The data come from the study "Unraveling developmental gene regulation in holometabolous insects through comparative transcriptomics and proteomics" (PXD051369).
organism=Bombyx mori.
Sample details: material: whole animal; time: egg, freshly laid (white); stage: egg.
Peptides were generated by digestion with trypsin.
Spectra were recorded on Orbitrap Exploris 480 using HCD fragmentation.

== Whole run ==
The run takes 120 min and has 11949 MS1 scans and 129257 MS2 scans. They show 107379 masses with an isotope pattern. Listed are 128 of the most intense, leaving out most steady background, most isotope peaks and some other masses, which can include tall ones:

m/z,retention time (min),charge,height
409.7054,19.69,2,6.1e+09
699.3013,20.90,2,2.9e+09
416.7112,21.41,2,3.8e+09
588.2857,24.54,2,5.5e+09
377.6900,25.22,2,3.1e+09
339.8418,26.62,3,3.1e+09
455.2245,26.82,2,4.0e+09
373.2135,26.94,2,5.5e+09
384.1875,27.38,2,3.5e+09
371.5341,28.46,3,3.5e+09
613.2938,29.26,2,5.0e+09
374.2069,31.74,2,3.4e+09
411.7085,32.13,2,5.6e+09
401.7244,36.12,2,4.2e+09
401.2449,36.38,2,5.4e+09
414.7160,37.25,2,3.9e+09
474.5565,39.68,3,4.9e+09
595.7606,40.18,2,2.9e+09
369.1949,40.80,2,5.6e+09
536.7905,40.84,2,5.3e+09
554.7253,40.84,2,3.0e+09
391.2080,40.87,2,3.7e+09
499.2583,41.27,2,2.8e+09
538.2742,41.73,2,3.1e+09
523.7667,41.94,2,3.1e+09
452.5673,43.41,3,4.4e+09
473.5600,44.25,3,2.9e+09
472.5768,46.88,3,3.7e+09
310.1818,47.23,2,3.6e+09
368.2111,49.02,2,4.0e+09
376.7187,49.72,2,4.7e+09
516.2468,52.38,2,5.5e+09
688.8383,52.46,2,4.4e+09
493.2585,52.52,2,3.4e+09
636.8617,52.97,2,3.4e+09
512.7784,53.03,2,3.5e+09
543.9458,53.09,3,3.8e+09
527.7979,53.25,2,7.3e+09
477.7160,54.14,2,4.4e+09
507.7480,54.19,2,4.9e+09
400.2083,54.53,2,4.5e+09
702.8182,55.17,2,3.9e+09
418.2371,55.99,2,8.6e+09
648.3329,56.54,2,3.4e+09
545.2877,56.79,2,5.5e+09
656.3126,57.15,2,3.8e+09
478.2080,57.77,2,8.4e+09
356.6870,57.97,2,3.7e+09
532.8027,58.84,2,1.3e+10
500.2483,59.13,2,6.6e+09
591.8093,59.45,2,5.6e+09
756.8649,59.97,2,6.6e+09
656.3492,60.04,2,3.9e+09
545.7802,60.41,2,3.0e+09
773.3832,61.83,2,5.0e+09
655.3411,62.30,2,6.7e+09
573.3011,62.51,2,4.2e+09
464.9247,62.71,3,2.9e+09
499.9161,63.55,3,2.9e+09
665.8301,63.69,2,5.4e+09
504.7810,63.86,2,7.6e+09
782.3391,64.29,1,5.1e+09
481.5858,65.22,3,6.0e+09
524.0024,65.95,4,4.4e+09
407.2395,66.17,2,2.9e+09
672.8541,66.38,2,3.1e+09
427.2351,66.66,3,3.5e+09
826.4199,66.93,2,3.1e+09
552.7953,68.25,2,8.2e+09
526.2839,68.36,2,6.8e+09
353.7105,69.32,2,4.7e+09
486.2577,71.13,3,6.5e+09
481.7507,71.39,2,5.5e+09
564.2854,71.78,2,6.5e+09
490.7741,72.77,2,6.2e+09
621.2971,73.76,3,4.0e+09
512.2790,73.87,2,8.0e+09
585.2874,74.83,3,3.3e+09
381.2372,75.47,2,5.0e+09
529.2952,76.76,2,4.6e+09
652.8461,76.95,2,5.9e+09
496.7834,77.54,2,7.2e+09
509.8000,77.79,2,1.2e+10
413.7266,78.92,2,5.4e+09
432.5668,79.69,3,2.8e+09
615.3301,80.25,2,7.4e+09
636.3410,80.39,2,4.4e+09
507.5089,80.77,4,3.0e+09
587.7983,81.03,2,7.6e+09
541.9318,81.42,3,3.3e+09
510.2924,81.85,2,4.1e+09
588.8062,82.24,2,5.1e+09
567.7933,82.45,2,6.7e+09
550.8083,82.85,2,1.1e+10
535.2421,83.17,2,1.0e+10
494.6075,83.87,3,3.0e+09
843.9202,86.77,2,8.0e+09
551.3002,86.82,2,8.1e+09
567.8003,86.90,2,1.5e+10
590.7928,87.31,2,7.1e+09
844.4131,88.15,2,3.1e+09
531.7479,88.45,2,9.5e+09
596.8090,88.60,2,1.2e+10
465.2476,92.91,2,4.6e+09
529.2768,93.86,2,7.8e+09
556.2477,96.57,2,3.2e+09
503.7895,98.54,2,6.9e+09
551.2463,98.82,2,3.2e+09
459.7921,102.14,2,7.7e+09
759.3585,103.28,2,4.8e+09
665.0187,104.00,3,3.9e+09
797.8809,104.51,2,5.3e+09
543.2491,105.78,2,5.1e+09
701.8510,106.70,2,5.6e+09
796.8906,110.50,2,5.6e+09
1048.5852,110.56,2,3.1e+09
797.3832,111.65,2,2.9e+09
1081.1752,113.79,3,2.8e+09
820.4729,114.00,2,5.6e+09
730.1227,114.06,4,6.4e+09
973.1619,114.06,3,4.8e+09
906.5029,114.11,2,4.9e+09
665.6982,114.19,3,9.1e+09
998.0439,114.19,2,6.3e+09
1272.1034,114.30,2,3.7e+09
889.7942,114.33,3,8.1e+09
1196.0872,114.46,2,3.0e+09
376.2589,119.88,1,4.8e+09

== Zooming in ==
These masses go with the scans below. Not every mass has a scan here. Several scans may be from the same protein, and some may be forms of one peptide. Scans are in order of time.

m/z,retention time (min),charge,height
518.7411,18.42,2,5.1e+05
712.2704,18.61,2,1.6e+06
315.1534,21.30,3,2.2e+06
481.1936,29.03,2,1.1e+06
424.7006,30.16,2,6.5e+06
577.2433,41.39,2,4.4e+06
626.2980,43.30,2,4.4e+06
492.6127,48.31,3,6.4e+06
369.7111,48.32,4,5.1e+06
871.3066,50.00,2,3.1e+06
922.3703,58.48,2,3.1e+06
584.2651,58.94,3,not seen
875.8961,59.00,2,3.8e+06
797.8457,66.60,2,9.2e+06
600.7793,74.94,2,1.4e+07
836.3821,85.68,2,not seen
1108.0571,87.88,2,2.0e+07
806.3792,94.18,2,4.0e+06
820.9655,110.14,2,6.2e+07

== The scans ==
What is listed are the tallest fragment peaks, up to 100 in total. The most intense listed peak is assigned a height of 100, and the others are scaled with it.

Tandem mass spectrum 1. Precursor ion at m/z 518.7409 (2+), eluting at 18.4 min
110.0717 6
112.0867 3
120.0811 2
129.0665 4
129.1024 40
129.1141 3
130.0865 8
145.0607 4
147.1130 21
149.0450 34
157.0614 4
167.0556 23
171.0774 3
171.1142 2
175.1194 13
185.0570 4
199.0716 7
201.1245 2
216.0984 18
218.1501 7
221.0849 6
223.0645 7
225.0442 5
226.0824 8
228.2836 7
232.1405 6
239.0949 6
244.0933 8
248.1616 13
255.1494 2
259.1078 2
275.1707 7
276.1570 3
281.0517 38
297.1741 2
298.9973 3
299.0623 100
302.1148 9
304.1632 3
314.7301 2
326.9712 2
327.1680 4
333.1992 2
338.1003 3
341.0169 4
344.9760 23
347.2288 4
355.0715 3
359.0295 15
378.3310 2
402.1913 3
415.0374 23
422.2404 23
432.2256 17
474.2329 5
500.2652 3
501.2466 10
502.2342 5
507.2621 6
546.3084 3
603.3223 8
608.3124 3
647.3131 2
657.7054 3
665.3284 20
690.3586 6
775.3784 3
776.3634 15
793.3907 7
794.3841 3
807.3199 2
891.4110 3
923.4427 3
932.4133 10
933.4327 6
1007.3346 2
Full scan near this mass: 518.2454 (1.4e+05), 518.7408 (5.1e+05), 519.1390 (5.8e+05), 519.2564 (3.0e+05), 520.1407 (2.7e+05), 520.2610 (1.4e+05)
Suggested sequence: NEQGTC(+57.02)VTK (0.99)
Fragment matches: 129.1024 y1-H2O; 147.1130 y1; 665.3284 y6; 216.0984 a2; 776.3634 y7-NH3; 248.1616 y2; 226.0824 b2-H2O; 244.0933 b2; 130.0865 y1-NH3; 793.3907 y7; 507.2621 y4; 347.2288 y3; 775.3784 y7-H2O; 608.3124 y5; 647.3131 y6-H2O

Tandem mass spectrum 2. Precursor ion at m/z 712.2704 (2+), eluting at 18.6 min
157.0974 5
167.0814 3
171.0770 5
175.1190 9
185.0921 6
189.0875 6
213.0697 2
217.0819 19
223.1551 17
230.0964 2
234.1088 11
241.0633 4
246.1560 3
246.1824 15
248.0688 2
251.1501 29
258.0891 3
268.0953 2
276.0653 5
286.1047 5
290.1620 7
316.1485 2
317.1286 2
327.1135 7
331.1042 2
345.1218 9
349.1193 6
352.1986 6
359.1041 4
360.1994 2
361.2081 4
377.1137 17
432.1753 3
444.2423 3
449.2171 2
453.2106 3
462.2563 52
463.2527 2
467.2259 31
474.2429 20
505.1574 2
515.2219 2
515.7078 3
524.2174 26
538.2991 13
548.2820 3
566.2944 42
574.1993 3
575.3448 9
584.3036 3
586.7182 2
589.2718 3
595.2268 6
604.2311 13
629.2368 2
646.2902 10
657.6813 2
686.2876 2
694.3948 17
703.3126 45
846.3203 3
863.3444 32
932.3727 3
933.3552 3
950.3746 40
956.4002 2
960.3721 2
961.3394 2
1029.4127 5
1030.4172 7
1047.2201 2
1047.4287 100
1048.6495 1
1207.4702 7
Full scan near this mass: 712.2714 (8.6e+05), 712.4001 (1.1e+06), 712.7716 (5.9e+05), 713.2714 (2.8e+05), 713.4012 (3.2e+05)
Suggested sequence: TDC(+57.02)PSC(+57.02)GGDNNAR (0.99)
Fragment matches: 1047.4287 y10; 703.3126 y7; 950.3746 y9; 863.3444 y8; 524.2174 y10(2+); 474.2429 y4; 217.0819 b2; 377.1137 b3; 604.2311 y11(2+); 646.2902 y6; 345.1218 internal C(+57.02)PS; 175.1190 y1; 327.1135 internal C(+57.02)PS-H2O; 1207.4702 y11; 185.0921 internal PS; 189.0875 a2; 595.2268 y11-H2O(2+); 349.1193 a3; 157.0974 internal PS-CO; 276.0653 internal DC(+57.02); 1029.4127 y10-H2O; 359.1041 b3-H2O; 258.0891 internal C(+57.02)P; 589.2718 y5; 933.3552 y9-NH3; 432.1753 y8(2+); 846.3203 y8-NH3; 932.3727 y9-H2O; 167.0814 internal PS-H2O; 515.7078 y10-NH3(2+); 246.1560 y2; 360.1994 y3; 230.0964 internal C(+57.02)P-CO; 248.0688 internal SC(+57.02); 686.2876 y7-NH3; 505.1574 internal C(+57.02)PSC(+57.02)

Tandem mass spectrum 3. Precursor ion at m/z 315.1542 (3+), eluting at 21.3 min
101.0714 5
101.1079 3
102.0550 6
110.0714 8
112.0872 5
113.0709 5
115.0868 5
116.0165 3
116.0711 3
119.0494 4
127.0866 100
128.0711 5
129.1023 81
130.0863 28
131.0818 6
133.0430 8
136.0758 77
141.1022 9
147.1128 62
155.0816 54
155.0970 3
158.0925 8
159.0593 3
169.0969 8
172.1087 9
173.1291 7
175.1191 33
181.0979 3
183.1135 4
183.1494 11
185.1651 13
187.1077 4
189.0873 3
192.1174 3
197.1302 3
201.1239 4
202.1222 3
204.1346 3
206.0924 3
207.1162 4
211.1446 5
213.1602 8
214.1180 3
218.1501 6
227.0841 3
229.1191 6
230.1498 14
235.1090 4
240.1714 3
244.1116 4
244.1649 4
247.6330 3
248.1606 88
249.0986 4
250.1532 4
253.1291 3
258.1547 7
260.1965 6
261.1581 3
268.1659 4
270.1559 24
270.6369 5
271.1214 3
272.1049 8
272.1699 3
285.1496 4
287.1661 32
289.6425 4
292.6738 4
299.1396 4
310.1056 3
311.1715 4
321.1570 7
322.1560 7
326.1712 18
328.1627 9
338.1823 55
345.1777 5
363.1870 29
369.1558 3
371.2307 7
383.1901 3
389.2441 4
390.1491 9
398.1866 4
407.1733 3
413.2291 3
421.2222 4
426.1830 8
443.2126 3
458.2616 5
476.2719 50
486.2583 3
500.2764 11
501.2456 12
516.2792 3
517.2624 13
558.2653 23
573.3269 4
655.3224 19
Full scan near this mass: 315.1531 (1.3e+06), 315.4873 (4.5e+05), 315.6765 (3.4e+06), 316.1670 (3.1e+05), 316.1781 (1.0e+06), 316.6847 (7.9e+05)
Suggested sequence: C(+57.02)KPGYYR (0.99)
Fragment matches: 136.0758 imm(Y); 338.1823 y2; 175.1191 y1; 558.2653 y4; 655.3224 y5; 501.2456 y3; 328.1627 y5(2+); 133.0430 a1; 272.1049 b2-NH3; 158.0925 y1-NH3; 426.1830 b4-NH3; 321.1570 y2-NH3; 112.0872 imm(R-NH3); 101.1079 imm(K); 271.1214 b2-H2O; 443.2126 b4; 369.1558 b3-NH3

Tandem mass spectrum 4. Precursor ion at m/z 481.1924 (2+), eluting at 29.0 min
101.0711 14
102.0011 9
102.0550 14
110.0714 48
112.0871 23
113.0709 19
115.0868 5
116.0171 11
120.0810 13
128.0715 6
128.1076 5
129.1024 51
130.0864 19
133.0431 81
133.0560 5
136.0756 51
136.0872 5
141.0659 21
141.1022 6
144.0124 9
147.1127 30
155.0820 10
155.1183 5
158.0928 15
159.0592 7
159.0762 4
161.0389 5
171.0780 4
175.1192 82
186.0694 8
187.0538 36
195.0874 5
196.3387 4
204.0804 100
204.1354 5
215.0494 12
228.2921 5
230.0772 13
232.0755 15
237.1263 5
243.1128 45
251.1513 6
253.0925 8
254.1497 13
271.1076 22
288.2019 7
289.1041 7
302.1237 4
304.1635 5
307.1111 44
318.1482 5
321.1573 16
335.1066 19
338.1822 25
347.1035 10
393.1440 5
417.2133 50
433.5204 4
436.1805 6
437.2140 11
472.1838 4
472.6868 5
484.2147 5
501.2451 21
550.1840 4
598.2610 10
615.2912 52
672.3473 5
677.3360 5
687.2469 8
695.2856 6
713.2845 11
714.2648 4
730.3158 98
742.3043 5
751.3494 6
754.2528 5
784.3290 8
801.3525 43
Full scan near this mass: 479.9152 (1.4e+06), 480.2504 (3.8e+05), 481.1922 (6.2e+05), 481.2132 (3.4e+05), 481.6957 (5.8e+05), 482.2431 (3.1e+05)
Suggested sequence: C(+57.02)ADNYYR (0.90)
Fragment matches: 204.0804 a2; 730.3158 y5; 175.1192 y1; 133.0431 a1; 615.2912 y4; 136.0756 imm(Y); 801.3525 y6; 338.1822 y2; 112.0871 imm(R-NH3); 501.2451 y3; 321.1573 y2-NH3; 232.0755 b2; 158.0928 y1-NH3; 230.0772 internal DN; 713.2845 y5-NH3; 598.2610 y4-NH3; 347.1035 b3; 784.3290 y6-NH3; 393.1440 internal DNY; 484.2147 y3-NH3; 472.6868 p-NH3(2+)

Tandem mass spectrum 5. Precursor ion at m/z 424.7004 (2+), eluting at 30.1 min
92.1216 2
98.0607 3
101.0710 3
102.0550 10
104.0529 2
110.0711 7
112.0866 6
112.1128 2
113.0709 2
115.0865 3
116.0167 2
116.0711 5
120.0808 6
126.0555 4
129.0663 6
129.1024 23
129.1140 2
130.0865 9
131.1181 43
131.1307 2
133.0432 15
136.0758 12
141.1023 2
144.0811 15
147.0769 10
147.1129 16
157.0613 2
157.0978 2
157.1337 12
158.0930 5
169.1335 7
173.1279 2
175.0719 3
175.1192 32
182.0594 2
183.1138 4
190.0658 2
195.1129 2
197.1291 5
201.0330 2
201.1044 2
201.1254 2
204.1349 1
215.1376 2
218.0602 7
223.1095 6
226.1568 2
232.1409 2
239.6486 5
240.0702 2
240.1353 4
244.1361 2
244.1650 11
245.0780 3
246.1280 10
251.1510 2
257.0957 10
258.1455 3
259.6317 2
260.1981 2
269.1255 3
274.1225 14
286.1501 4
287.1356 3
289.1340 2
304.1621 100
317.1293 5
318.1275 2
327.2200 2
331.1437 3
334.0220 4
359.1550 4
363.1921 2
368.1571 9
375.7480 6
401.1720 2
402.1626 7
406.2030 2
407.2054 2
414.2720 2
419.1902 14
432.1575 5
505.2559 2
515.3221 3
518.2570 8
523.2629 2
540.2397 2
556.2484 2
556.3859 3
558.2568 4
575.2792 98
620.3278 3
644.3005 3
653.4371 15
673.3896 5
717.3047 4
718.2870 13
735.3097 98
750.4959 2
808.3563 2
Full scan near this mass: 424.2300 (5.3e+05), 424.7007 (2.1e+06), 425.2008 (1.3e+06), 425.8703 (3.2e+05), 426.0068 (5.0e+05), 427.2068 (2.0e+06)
Suggested sequence: IC(+57.02)GVDER (0.99)
Fragment matches: 304.1621 y2; 575.2792 y5; 735.3097 y6; 175.1192 y1; 129.1024 internal GV-CO; 133.0432 imm(C(cam)); 274.1225 b2; 419.1902 y3; 718.2870 y6-NH3; 246.1280 a2; 102.0550 imm(E); 368.1571 y6(2+); 518.2570 y4; 402.1626 y3-NH3; 218.0602 internal C(+57.02)G; 112.0866 imm(R-NH3); 317.1293 internal C(+57.02)GV; 432.1575 internal C(+57.02)GVD; 158.0930 y1-NH3; 359.1550 y6-H2O(2+); 717.3047 y6-H2O; 286.1501 y2-H2O; 558.2568 y5-NH3; 245.0780 internal DE; 287.1356 y2-NH3; 331.1437 b3; 129.1140 imm(R); 259.6317 y4(2+); 157.0978 internal GV; 190.0658 internal C(+57.02)G-CO

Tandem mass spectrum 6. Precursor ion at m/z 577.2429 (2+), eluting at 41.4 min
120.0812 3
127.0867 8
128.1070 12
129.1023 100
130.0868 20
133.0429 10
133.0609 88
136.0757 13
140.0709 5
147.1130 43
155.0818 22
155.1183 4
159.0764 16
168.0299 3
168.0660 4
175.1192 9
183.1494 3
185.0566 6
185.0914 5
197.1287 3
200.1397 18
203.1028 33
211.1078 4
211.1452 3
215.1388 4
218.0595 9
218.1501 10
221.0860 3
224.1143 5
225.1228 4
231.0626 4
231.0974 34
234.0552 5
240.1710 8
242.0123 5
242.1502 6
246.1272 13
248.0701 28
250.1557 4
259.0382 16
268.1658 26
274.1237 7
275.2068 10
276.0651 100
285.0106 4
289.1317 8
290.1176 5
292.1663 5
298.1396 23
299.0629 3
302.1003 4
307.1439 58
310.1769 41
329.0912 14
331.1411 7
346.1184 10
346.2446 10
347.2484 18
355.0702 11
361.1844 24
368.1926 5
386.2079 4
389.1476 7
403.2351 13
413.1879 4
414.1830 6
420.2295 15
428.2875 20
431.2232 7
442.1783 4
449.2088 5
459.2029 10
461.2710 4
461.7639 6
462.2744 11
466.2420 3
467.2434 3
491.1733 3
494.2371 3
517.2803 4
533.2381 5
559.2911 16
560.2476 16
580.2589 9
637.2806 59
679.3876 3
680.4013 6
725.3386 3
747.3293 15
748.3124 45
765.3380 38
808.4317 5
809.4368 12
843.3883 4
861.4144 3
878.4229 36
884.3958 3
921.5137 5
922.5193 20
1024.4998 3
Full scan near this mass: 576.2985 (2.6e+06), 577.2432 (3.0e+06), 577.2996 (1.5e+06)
Suggested sequence: DC(+57.02)IQGC(+57.02)IC(+57.02)K (0.99)
Fragment matches: 129.1023 y1-H2O; 276.0651 b2; 637.2806 y5; 307.1439 y2; 748.3124 y6-NH3; 147.1130 y1; 765.3380 y6; 878.4229 y7; 248.0701 a2; 130.0868 y1-NH3; 420.2295 y3; 459.2029 internal C(+57.02)IQG; 346.1184 internal QGC(+57.02); 133.0429 imm(C(cam)); 580.2589 y4; 289.1317 y2-H2O; 331.1411 internal GC(+57.02)I; 389.1476 b3; 290.1176 y2-NH3; 491.1733 internal GC(+57.02)IC(+57.02)

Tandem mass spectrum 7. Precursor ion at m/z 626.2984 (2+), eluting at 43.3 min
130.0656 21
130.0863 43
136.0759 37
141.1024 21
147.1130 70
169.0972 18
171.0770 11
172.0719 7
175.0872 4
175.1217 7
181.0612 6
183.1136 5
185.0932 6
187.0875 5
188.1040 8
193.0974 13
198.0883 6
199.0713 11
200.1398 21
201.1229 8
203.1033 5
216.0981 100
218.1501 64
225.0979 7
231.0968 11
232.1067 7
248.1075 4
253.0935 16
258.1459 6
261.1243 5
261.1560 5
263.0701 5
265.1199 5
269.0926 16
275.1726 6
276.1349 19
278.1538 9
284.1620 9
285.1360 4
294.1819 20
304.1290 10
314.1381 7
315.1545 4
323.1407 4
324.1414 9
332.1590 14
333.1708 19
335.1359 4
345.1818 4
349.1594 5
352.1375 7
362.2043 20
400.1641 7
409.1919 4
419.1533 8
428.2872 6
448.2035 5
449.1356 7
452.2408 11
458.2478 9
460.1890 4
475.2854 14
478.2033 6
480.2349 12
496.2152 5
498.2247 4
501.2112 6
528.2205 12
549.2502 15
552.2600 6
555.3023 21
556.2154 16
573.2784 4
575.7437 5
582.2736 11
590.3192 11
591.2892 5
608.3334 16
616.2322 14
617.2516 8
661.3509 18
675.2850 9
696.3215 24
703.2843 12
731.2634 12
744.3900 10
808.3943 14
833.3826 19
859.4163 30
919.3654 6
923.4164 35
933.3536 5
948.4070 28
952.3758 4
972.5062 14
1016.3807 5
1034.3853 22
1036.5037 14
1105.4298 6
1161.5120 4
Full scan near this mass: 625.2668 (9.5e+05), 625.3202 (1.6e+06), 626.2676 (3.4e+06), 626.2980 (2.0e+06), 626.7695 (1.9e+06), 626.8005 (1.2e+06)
Suggested sequence: TNIDM(+15.99)ADLSQK (0.99)
Fragment matches: 216.0981 b2; 147.1130 y1; 130.0863 y1-NH3; 923.4164 y8; 859.4163 y8-CH4SO; 362.2043 y3; 661.3509 y6; 972.5062 y9-CH4SO; 1036.5037 y9; 808.3943 y7; 475.2854 y4; 590.3192 y5; 199.0713 b2-NH3; 744.3900 y7-CH4SO; 188.1040 a2; 449.1356 internal DM(+15.99)AD; 198.0883 b2-H2O; 258.1459 y2-NH3; 275.1726 y2; 345.1818 y3-NH3

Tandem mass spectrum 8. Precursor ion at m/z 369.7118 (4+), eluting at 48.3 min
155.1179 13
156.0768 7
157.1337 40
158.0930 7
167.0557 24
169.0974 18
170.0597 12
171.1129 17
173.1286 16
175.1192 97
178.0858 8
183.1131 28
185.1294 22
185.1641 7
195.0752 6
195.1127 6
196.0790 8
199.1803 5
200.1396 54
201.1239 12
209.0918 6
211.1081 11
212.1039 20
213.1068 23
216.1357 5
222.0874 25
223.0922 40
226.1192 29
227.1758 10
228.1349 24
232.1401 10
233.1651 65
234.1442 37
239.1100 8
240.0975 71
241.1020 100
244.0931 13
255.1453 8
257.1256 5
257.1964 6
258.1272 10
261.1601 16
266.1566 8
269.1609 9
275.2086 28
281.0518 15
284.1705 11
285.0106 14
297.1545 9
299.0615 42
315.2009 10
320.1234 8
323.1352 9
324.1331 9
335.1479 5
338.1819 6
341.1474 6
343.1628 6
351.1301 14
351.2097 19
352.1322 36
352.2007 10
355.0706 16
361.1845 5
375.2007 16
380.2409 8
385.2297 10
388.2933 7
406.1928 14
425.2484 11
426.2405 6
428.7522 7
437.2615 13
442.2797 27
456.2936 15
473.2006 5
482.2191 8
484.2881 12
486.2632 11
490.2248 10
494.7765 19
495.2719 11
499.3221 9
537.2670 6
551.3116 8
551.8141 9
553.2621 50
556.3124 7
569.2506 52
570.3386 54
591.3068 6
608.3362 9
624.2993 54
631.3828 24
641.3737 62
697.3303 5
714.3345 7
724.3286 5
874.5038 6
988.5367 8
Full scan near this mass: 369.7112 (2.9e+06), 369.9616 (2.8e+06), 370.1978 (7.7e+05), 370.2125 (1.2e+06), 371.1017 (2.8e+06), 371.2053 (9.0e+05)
Suggested sequence: FINLDNKDQIKK (0.90)
Fragment matches: 233.1651 a2; 275.2086 y2; 631.3828 y5; 494.7765 y8(2+); 375.2007 b3; 261.1601 b2; 437.2615 y7(2+); 486.2632 y8-NH3(2+); 551.8141 y9(2+)+i; 499.3221 y4-NH3; 608.3362 y10(2+); 380.2409 y6(2+); 551.3116 y9(2+); 988.5367 y8; 428.7522 y7-NH3(2+); 388.2933 y3; 257.1964 y2-H2O

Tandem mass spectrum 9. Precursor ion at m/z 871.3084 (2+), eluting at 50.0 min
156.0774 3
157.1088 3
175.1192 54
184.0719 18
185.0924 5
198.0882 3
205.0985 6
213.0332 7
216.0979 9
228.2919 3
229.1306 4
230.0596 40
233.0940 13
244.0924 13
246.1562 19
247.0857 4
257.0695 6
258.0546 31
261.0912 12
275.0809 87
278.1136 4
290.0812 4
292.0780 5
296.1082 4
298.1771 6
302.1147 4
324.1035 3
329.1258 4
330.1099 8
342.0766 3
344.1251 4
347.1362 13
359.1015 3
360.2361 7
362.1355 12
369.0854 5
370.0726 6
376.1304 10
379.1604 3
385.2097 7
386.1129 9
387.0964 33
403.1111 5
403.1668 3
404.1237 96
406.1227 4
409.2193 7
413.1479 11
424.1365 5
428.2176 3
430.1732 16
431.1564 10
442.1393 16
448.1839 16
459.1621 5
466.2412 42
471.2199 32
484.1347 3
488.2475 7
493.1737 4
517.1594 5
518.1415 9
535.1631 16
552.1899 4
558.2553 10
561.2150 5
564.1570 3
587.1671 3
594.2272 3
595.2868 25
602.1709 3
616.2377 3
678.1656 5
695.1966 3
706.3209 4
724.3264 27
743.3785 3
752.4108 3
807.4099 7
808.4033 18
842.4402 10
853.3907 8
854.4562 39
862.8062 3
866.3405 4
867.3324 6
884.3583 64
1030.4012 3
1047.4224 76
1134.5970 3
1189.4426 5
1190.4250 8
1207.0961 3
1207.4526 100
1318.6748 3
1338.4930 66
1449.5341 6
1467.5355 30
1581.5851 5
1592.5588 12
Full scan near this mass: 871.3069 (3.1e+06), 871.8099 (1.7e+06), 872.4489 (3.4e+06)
Suggested sequence: C(+57.02)NEMC(+57.02)YC(+57.02)EEGYAR (0.99)
Fragment matches: 1207.4526 y9; 404.1237 b3; 275.0809 b2; 1047.4224 y8; 1338.4930 y10; 884.3583 y7; 175.1192 y1; 466.2412 y4; 387.0964 b3-NH3; 258.0546 b2-NH3; 1467.5355 y11; 724.3264 y6; 595.2868 y5; 246.1562 y2; 535.1631 b4; 233.0940 internal EM-CO; 244.0924 internal NE; 261.0912 internal EM; 376.1304 a3; 518.1415 b4-NH3; 216.0979 internal NE-CO; 386.1129 b3-H2O; 1190.4250 y9-NH3; 409.2193 y3; 1449.5341 y11-H2O; 257.0695 b2-H2O; 867.3324 y7-NH3; 1581.5851 y12; 678.1656 b5-NH3; 517.1594 b4-H2O; 1189.4426 y9-H2O; 292.0780 internal MC(+57.02); 706.3209 y6-H2O; 229.1306 y2-NH3; 866.3405 y7-H2O; 290.0812 internal C(+57.02)E; 296.1082 internal C(+57.02)Y-CO; 247.0857 a2; 324.1035 internal C(+57.02)Y; 484.1347 internal C(+57.02)YC(+57.02); 695.1966 b5; 157.1088 y1-H2O; 1030.4012 y8-NH3

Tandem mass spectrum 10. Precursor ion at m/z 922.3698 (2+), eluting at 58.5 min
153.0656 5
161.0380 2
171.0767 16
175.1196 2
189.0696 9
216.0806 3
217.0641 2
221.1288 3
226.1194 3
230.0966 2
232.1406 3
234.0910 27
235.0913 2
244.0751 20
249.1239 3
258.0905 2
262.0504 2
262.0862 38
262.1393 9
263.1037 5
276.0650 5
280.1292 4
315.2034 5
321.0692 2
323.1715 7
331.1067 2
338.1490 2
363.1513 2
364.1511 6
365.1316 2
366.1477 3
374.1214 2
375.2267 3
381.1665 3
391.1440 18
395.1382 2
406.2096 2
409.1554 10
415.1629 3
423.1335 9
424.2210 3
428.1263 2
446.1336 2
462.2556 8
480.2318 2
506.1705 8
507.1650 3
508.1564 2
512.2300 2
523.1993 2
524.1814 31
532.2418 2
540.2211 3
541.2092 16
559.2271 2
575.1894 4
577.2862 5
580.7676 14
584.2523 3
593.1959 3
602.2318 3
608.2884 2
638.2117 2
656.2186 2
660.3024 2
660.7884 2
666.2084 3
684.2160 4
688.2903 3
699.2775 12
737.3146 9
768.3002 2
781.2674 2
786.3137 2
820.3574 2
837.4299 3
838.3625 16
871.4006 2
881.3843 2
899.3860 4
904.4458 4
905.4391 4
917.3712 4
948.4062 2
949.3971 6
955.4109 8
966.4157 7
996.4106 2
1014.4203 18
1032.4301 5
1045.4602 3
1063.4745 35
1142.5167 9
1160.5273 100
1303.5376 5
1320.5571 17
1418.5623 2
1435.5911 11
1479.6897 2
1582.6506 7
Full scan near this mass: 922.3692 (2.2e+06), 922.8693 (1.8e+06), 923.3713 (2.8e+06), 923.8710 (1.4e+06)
Suggested sequence: C(+57.02)TFDC(+57.02)PPQTC(+57.02)DSLDK (0.99)
Fragment matches: 1160.5273 y10; 262.0862 b2; 1063.4745 y9; 524.1814 b4; 234.0910 a2; 244.0751 b2-H2O; 391.1440 b3-H2O; 1320.5571 y11; 838.3625 y7; 580.7676 y10(2+); 699.2775 internal PPQTC(+57.02)D; 1435.5911 y12; 409.1554 b3; 737.3146 y6; 262.1393 y2; 1142.5167 y10-H2O; 423.1335 internal FDC(+57.02); 462.2556 y4; 506.1705 b4-H2O; 1582.6506 y13; 323.1715 internal PPQ; 966.4157 y8; 949.3971 y8-NH3; 364.1511 internal TFD; 263.1037 internal FD; 276.0650 internal DC(+57.02); 577.2862 y5; 1303.5376 y11-NH3; 684.2160 b5; 221.1288 internal TF-CO; 249.1239 internal TF; 1045.4602 y9-H2O; 226.1194 internal PQ; 584.2523 internal PPQTC(+57.02); 424.2210 internal PPQT; 375.2267 y3; 666.2084 b5-H2O; 532.2418 y9(2+); 656.2186 a5; 660.7884 y11(2+); 230.0966 internal C(+57.02)P-CO; 258.0905 internal C(+57.02)P; 1418.5623 y12-NH3; 781.2674 b6; 820.3574 y7-H2O; 948.4062 y8-H2O

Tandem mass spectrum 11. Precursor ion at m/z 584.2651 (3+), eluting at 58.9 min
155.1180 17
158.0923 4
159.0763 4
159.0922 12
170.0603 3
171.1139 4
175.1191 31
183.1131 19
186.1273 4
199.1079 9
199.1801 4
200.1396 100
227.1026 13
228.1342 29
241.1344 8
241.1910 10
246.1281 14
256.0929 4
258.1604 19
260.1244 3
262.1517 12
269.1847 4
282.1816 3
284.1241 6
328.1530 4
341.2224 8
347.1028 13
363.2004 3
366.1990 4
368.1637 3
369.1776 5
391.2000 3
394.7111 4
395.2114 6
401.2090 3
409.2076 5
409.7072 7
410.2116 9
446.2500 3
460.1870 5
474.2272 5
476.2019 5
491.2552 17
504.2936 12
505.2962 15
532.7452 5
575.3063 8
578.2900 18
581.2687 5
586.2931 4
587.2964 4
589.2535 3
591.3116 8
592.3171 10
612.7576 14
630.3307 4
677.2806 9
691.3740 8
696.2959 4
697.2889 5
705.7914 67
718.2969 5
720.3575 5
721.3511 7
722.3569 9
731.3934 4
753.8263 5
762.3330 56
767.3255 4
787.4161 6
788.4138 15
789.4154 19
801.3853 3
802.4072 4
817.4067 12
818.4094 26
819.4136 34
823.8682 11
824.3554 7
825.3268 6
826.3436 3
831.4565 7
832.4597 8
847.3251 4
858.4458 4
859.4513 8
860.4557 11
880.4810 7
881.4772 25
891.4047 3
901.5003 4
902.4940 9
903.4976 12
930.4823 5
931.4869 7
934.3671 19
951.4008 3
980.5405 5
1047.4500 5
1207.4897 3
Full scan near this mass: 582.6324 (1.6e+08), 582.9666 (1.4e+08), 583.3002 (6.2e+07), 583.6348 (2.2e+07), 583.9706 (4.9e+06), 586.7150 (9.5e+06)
Suggested sequence: NLIGEC(+57.02)ISEEDC(+57.02)RR (0.99)
Fragment matches: 200.1396 a2; 705.7914 y11(2+); 762.3330 y12(2+); 175.1191 y1; 228.1342 b2; 934.3671 y7-NH3; 491.2552 y3; 612.7576 y9(2+); 246.1281 y3(2+); 347.1028 internal GEC(+57.02); 677.2806 y10(2+); 341.2224 b3; 476.2019 y7(2+); 474.2272 y3-NH3; 753.8263 y12-NH3(2+); 718.2969 y5-NH3; 1047.4500 y8-NH3; 460.1870 internal IGEC(+57.02); 532.7452 y8(2+); 158.0923 y1-NH3; 171.1139 internal IG; 951.4008 y7; 368.1637 y5(2+); 1207.4897 y9-NH3; 589.2535 y4-NH3

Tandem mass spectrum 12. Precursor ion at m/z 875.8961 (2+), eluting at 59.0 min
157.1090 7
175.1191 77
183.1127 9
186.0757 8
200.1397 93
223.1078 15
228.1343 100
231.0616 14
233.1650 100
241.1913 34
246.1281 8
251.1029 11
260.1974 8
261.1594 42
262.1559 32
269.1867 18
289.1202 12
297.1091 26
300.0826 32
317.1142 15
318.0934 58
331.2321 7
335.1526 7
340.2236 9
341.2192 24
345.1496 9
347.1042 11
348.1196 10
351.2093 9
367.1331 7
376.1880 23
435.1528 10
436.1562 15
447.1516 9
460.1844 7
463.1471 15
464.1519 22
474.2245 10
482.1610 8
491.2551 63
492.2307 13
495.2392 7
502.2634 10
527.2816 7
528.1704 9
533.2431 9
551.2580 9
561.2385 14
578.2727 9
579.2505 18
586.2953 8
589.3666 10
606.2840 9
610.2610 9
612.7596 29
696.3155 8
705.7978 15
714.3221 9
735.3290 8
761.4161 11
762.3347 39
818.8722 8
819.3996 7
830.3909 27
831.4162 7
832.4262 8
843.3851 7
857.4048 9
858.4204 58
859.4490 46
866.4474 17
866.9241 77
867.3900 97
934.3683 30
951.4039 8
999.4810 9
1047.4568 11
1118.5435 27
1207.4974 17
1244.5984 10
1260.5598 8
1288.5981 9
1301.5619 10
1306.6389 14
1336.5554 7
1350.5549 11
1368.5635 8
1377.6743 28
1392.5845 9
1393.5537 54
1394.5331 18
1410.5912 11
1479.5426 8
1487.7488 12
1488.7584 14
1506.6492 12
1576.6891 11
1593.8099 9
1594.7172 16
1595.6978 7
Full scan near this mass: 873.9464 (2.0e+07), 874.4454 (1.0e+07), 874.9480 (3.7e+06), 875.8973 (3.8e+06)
Same neutral mass as scan 11, at another charge and at about the same time. Recurring here: that scan's b2, b3, y1, y3, y7, y9(2+), y11(2+) and y12(2+).
Suggested sequence: NLIGEC(+57.02)ISEEDC(+57.02)RR (0.99)
Fragment matches: 228.1343 b2; 867.3900 p-NH3(2+); 200.1397 a2; 175.1191 y1; 491.2551 y3; 1393.5537 y11-NH3; 762.3347 y12(2+); 934.3683 y7-NH3; 612.7596 y9(2+); 341.2192 b3; 1207.4974 y9-NH3; 705.7978 y11(2+); 1506.6492 y12-NH3; 1576.6891 b13; 1047.4568 y8-NH3; 1410.5912 y11; 347.1042 internal GEC(+57.02); 474.2245 y3-NH3; 606.2840 y4; 1392.5845 y11-H2O; 735.3290 y5; 951.4039 y7; 1260.5598 b11; 818.8722 y13(2+); 1336.5554 y10-NH3; 157.1090 y1-H2O; 527.2816 b5

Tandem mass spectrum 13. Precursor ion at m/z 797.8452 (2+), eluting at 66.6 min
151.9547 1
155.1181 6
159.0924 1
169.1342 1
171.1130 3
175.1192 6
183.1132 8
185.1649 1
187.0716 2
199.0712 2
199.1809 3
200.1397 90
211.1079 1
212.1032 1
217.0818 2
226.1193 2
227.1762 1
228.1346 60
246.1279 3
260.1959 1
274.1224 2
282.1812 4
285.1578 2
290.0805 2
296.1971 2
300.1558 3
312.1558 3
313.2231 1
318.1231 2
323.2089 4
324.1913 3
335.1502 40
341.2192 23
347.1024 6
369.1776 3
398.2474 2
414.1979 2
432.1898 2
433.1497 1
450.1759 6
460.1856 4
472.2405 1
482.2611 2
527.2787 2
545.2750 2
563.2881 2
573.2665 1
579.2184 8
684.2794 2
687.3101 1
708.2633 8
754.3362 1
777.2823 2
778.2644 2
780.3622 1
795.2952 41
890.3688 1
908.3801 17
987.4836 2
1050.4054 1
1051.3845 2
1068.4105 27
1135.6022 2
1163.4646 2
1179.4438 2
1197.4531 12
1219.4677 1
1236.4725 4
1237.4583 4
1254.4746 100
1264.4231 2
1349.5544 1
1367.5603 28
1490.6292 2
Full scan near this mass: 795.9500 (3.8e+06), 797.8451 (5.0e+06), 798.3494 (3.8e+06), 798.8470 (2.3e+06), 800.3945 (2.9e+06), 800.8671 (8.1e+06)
Compared with scan 11, this peptide measures about 156.10 Da lighter. Shared peaks include that scan's b2, b3 and y1. Moved by the same mass, divided by the ion's charge: scan 11's y3 to 335.1502 (y2 here), y7 to 795.2952 (y6 here), y12(2+) to 684.2794 (y11(2+) here).
Suggested sequence: NLIGEC(+57.02)ISEEDC(+57.02)R (0.99)
Fragment matches: 1254.4746 y10; 200.1397 a2; 228.1346 b2; 795.2952 y6; 335.1502 y2; 1367.5603 y11; 1068.4105 y8; 341.2192 b3; 908.3801 y7; 1197.4531 y9; 579.2184 y4; 708.2633 y5; 347.1024 internal GEC(+57.02); 450.1759 y3; 175.1192 y1; 1237.4583 y10-NH3; 1236.4725 y10-H2O; 460.1856 internal IGEC(+57.02); 323.2089 b3-H2O; 300.1558 internal IGE; 171.1130 internal IG; 324.1913 b3-NH3; 199.1809 internal LI-CO; 246.1279 internal C(+57.02)I-CO; 1051.3845 y8-NH3; 274.1224 internal C(+57.02)I; 777.2823 y6-H2O; 187.0716 internal GE; 318.1231 y2-NH3; 1179.4438 y9-H2O; 199.0712 internal SE-H2O; 778.2644 y6-NH3; 527.2787 b5; 684.2794 y11(2+); 290.0805 internal EC(+57.02); 217.0818 internal SE; 211.1079 b2-NH3; 433.1497 y3-NH3; 227.1762 internal LI; 890.3688 y7-H2O; 1050.4054 y8-H2O; 687.3101 b6; 1349.5544 y11-H2O; 313.2231 a3

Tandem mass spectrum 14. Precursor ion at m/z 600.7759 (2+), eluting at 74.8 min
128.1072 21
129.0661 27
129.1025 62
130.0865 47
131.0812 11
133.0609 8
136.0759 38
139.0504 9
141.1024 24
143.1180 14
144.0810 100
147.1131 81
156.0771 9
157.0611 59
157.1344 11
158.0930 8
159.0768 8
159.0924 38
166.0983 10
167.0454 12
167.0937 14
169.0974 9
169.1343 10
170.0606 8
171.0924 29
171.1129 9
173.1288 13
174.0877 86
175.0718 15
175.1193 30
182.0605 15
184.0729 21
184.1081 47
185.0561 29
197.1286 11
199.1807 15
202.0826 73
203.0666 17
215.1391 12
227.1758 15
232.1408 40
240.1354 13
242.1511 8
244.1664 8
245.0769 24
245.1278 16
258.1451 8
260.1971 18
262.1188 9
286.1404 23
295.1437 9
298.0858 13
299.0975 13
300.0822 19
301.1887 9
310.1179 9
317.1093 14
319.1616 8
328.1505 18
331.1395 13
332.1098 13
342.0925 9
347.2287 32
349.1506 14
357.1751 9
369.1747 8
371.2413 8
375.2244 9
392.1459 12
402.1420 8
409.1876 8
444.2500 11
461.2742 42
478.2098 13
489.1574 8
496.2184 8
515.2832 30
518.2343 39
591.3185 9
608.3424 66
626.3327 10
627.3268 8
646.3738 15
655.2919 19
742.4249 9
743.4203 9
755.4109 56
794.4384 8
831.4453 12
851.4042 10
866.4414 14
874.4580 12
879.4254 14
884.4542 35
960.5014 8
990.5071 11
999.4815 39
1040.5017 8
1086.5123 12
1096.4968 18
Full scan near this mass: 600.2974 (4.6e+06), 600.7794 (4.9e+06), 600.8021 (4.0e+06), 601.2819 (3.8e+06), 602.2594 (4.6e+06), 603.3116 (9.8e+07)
Suggested sequence: NSDEFFNSIK (0.90)
Fragment matches: 174.0877 a2; 147.1131 y1; 202.0826 b2; 608.3424 y5; 129.1025 y1-H2O; 755.4109 y6; 130.0865 y1-NH3; 461.2742 y4; 999.4815 y8; 884.4542 y7; 347.2287 y3; 185.0561 b2-NH3; 184.0729 b2-H2O; 300.0822 b3-NH3; 260.1971 y2; 349.1506 internal FNS; 317.1093 b3; 866.4414 y7-H2O; 331.1395 internal FNS-H2O; 299.0975 b3-H2O; 332.1098 internal SDE; 1086.5123 y9; 392.1459 internal DEF; 444.2500 y4-NH3; 591.3185 y5-NH3; 409.1876 internal FFN; 496.2184 internal FFNS

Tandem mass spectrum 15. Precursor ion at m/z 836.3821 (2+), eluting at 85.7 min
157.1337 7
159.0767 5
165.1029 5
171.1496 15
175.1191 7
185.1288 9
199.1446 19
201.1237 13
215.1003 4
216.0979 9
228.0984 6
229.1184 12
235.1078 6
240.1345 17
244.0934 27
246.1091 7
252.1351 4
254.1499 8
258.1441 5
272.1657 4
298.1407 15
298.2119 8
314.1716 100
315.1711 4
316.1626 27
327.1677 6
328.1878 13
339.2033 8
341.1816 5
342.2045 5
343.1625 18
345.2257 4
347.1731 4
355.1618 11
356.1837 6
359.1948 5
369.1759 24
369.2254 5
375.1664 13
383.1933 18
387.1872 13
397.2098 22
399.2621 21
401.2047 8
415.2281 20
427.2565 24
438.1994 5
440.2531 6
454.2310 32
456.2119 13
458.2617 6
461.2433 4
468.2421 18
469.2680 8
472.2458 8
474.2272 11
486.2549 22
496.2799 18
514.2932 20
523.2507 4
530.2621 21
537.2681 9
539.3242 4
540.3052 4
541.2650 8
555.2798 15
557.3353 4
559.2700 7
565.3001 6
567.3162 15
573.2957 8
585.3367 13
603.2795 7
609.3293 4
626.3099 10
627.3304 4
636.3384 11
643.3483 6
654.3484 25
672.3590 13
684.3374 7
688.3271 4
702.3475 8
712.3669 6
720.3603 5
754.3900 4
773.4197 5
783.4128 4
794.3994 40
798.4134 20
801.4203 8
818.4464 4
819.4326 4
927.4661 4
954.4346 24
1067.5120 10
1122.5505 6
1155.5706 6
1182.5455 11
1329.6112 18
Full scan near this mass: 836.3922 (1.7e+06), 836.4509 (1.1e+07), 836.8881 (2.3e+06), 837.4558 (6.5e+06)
Suggested sequence: NEVFDLC(+57.02)PAPC(+57.02)PPR (0.99)
Fragment matches: 794.3994 y7; 244.0934 b2; 954.4346 y8; 343.1625 b3; 1329.6112 y11; 1182.5455 y10; 1067.5120 y9; 626.3099 y5; 216.0979 a2; 175.1191 y1; 369.2254 y3; 315.1711 a3

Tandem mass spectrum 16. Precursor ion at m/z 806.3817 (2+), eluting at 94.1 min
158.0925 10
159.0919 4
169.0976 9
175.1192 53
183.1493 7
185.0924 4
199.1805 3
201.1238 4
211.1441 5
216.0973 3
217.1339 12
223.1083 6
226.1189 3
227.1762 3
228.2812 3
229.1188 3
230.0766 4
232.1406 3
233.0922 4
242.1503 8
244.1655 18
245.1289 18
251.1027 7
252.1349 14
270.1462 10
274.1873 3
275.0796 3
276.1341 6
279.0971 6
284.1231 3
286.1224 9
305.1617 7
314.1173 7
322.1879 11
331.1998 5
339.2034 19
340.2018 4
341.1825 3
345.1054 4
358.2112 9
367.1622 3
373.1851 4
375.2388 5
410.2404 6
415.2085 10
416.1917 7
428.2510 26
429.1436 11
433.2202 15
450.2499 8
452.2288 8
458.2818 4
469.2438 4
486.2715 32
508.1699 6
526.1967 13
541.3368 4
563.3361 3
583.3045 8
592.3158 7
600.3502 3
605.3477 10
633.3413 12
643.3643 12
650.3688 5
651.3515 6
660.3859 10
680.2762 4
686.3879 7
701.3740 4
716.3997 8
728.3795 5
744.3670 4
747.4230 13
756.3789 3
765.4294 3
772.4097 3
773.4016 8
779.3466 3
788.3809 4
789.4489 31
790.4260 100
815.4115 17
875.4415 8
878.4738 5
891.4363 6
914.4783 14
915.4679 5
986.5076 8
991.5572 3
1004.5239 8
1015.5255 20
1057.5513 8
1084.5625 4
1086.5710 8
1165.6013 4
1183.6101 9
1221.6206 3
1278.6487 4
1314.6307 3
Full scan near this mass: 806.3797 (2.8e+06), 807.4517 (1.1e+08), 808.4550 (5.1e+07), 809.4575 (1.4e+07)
Suggested sequence: C(+39.99)GIDPATVNC(+57.02)IPSPK (0.70)
Fragment matches: 428.2510 y4; 1015.5255 y9; 244.1655 y2; 815.4115 y7; 914.4783 y8; 252.1349 internal PAT-H2O; 526.1967 b5; 429.1436 b4; 270.1462 internal PAT; 1183.6101 y11; 286.1224 a3; 583.3045 y11-H2O(2+); 1086.5710 y10; 592.3158 y11(2+); 314.1173 b3; 410.2404 y4-H2O; 331.1998 y3; 701.3740 y6; 680.2762 b7-H2O; 541.3368 y5; 1165.6013 y11-H2O; 779.3466 b8-H2O; 284.1231 internal DPA

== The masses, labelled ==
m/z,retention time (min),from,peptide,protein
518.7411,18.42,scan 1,NEQGTC(+57.02)VTK,Zonadhesin-like (A0A8R2R4Q9)
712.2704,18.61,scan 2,TDC(+57.02)PSC(+57.02)GGDNNAR,Zonadhesin-like (A0A8R2R4Q9)
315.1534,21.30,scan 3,C(+57.02)KPGYYR,Zonadhesin-like (A0A8R2R4Q9)
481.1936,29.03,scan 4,C(+57.02)ADNYYR,Zonadhesin-like (A0A8R2R4Q9)
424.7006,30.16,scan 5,IC(+57.02)GVDER,Zonadhesin-like (A0A8R2R4Q9)
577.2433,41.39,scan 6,DC(+57.02)IQGC(+57.02)IC(+57.02)K,Zonadhesin-like (A0A8R2R4Q9)
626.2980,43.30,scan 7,TNIDM(+15.99)ADLSQK,a variant or close relative of Zonadhesin-like (A0A8R2R4Q9)
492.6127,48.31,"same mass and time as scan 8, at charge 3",FINLDNKDQIKK,a variant or close relative of Zonadhesin-like (A0A8R2R4Q9)
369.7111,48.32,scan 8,FINLDNKDQIKK,a variant or close relative of Zonadhesin-like (A0A8R2R4Q9)
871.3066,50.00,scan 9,C(+57.02)NEMC(+57.02)YC(+57.02)EEGYAR,Zonadhesin-like (A0A8R2R4Q9)
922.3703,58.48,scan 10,C(+57.02)TFDC(+57.02)PPQTC(+57.02)DSLDK,Zonadhesin-like (A0A8R2R4Q9)
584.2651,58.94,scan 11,NLIGEC(+57.02)ISEEDC(+57.02)RR,Zonadhesin-like (A0A8R2R4Q9)
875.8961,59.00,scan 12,NLIGEC(+57.02)ISEEDC(+57.02)RR,Zonadhesin-like (A0A8R2R4Q9)
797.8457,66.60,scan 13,NLIGEC(+57.02)ISEEDC(+57.02)R,Zonadhesin-like (A0A8R2R4Q9)
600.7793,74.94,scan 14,NSDEFFNSIK,a variant or close relative of Zonadhesin-like (A0A8R2R4Q9)
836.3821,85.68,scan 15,NEVFDLC(+57.02)PAPC(+57.02)PPR,Zonadhesin-like (A0A8R2R4Q9)
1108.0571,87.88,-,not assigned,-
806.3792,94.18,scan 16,C(+39.99)GIDPATVNC(+57.02)IPSPK (uncertain),"Zonadhesin-like (A0A8R2R4Q9), if the peptide is right"
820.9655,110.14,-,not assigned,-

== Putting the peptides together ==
- Scans 1, 2, 3, 4, 5, 6, 7, 8, 9, 10, 11, 12, 13, 14 and 15: 14 peptides of Zonadhesin-like (A0A8R2R4Q9) or of its close relatives. Scan 16 may belong here too.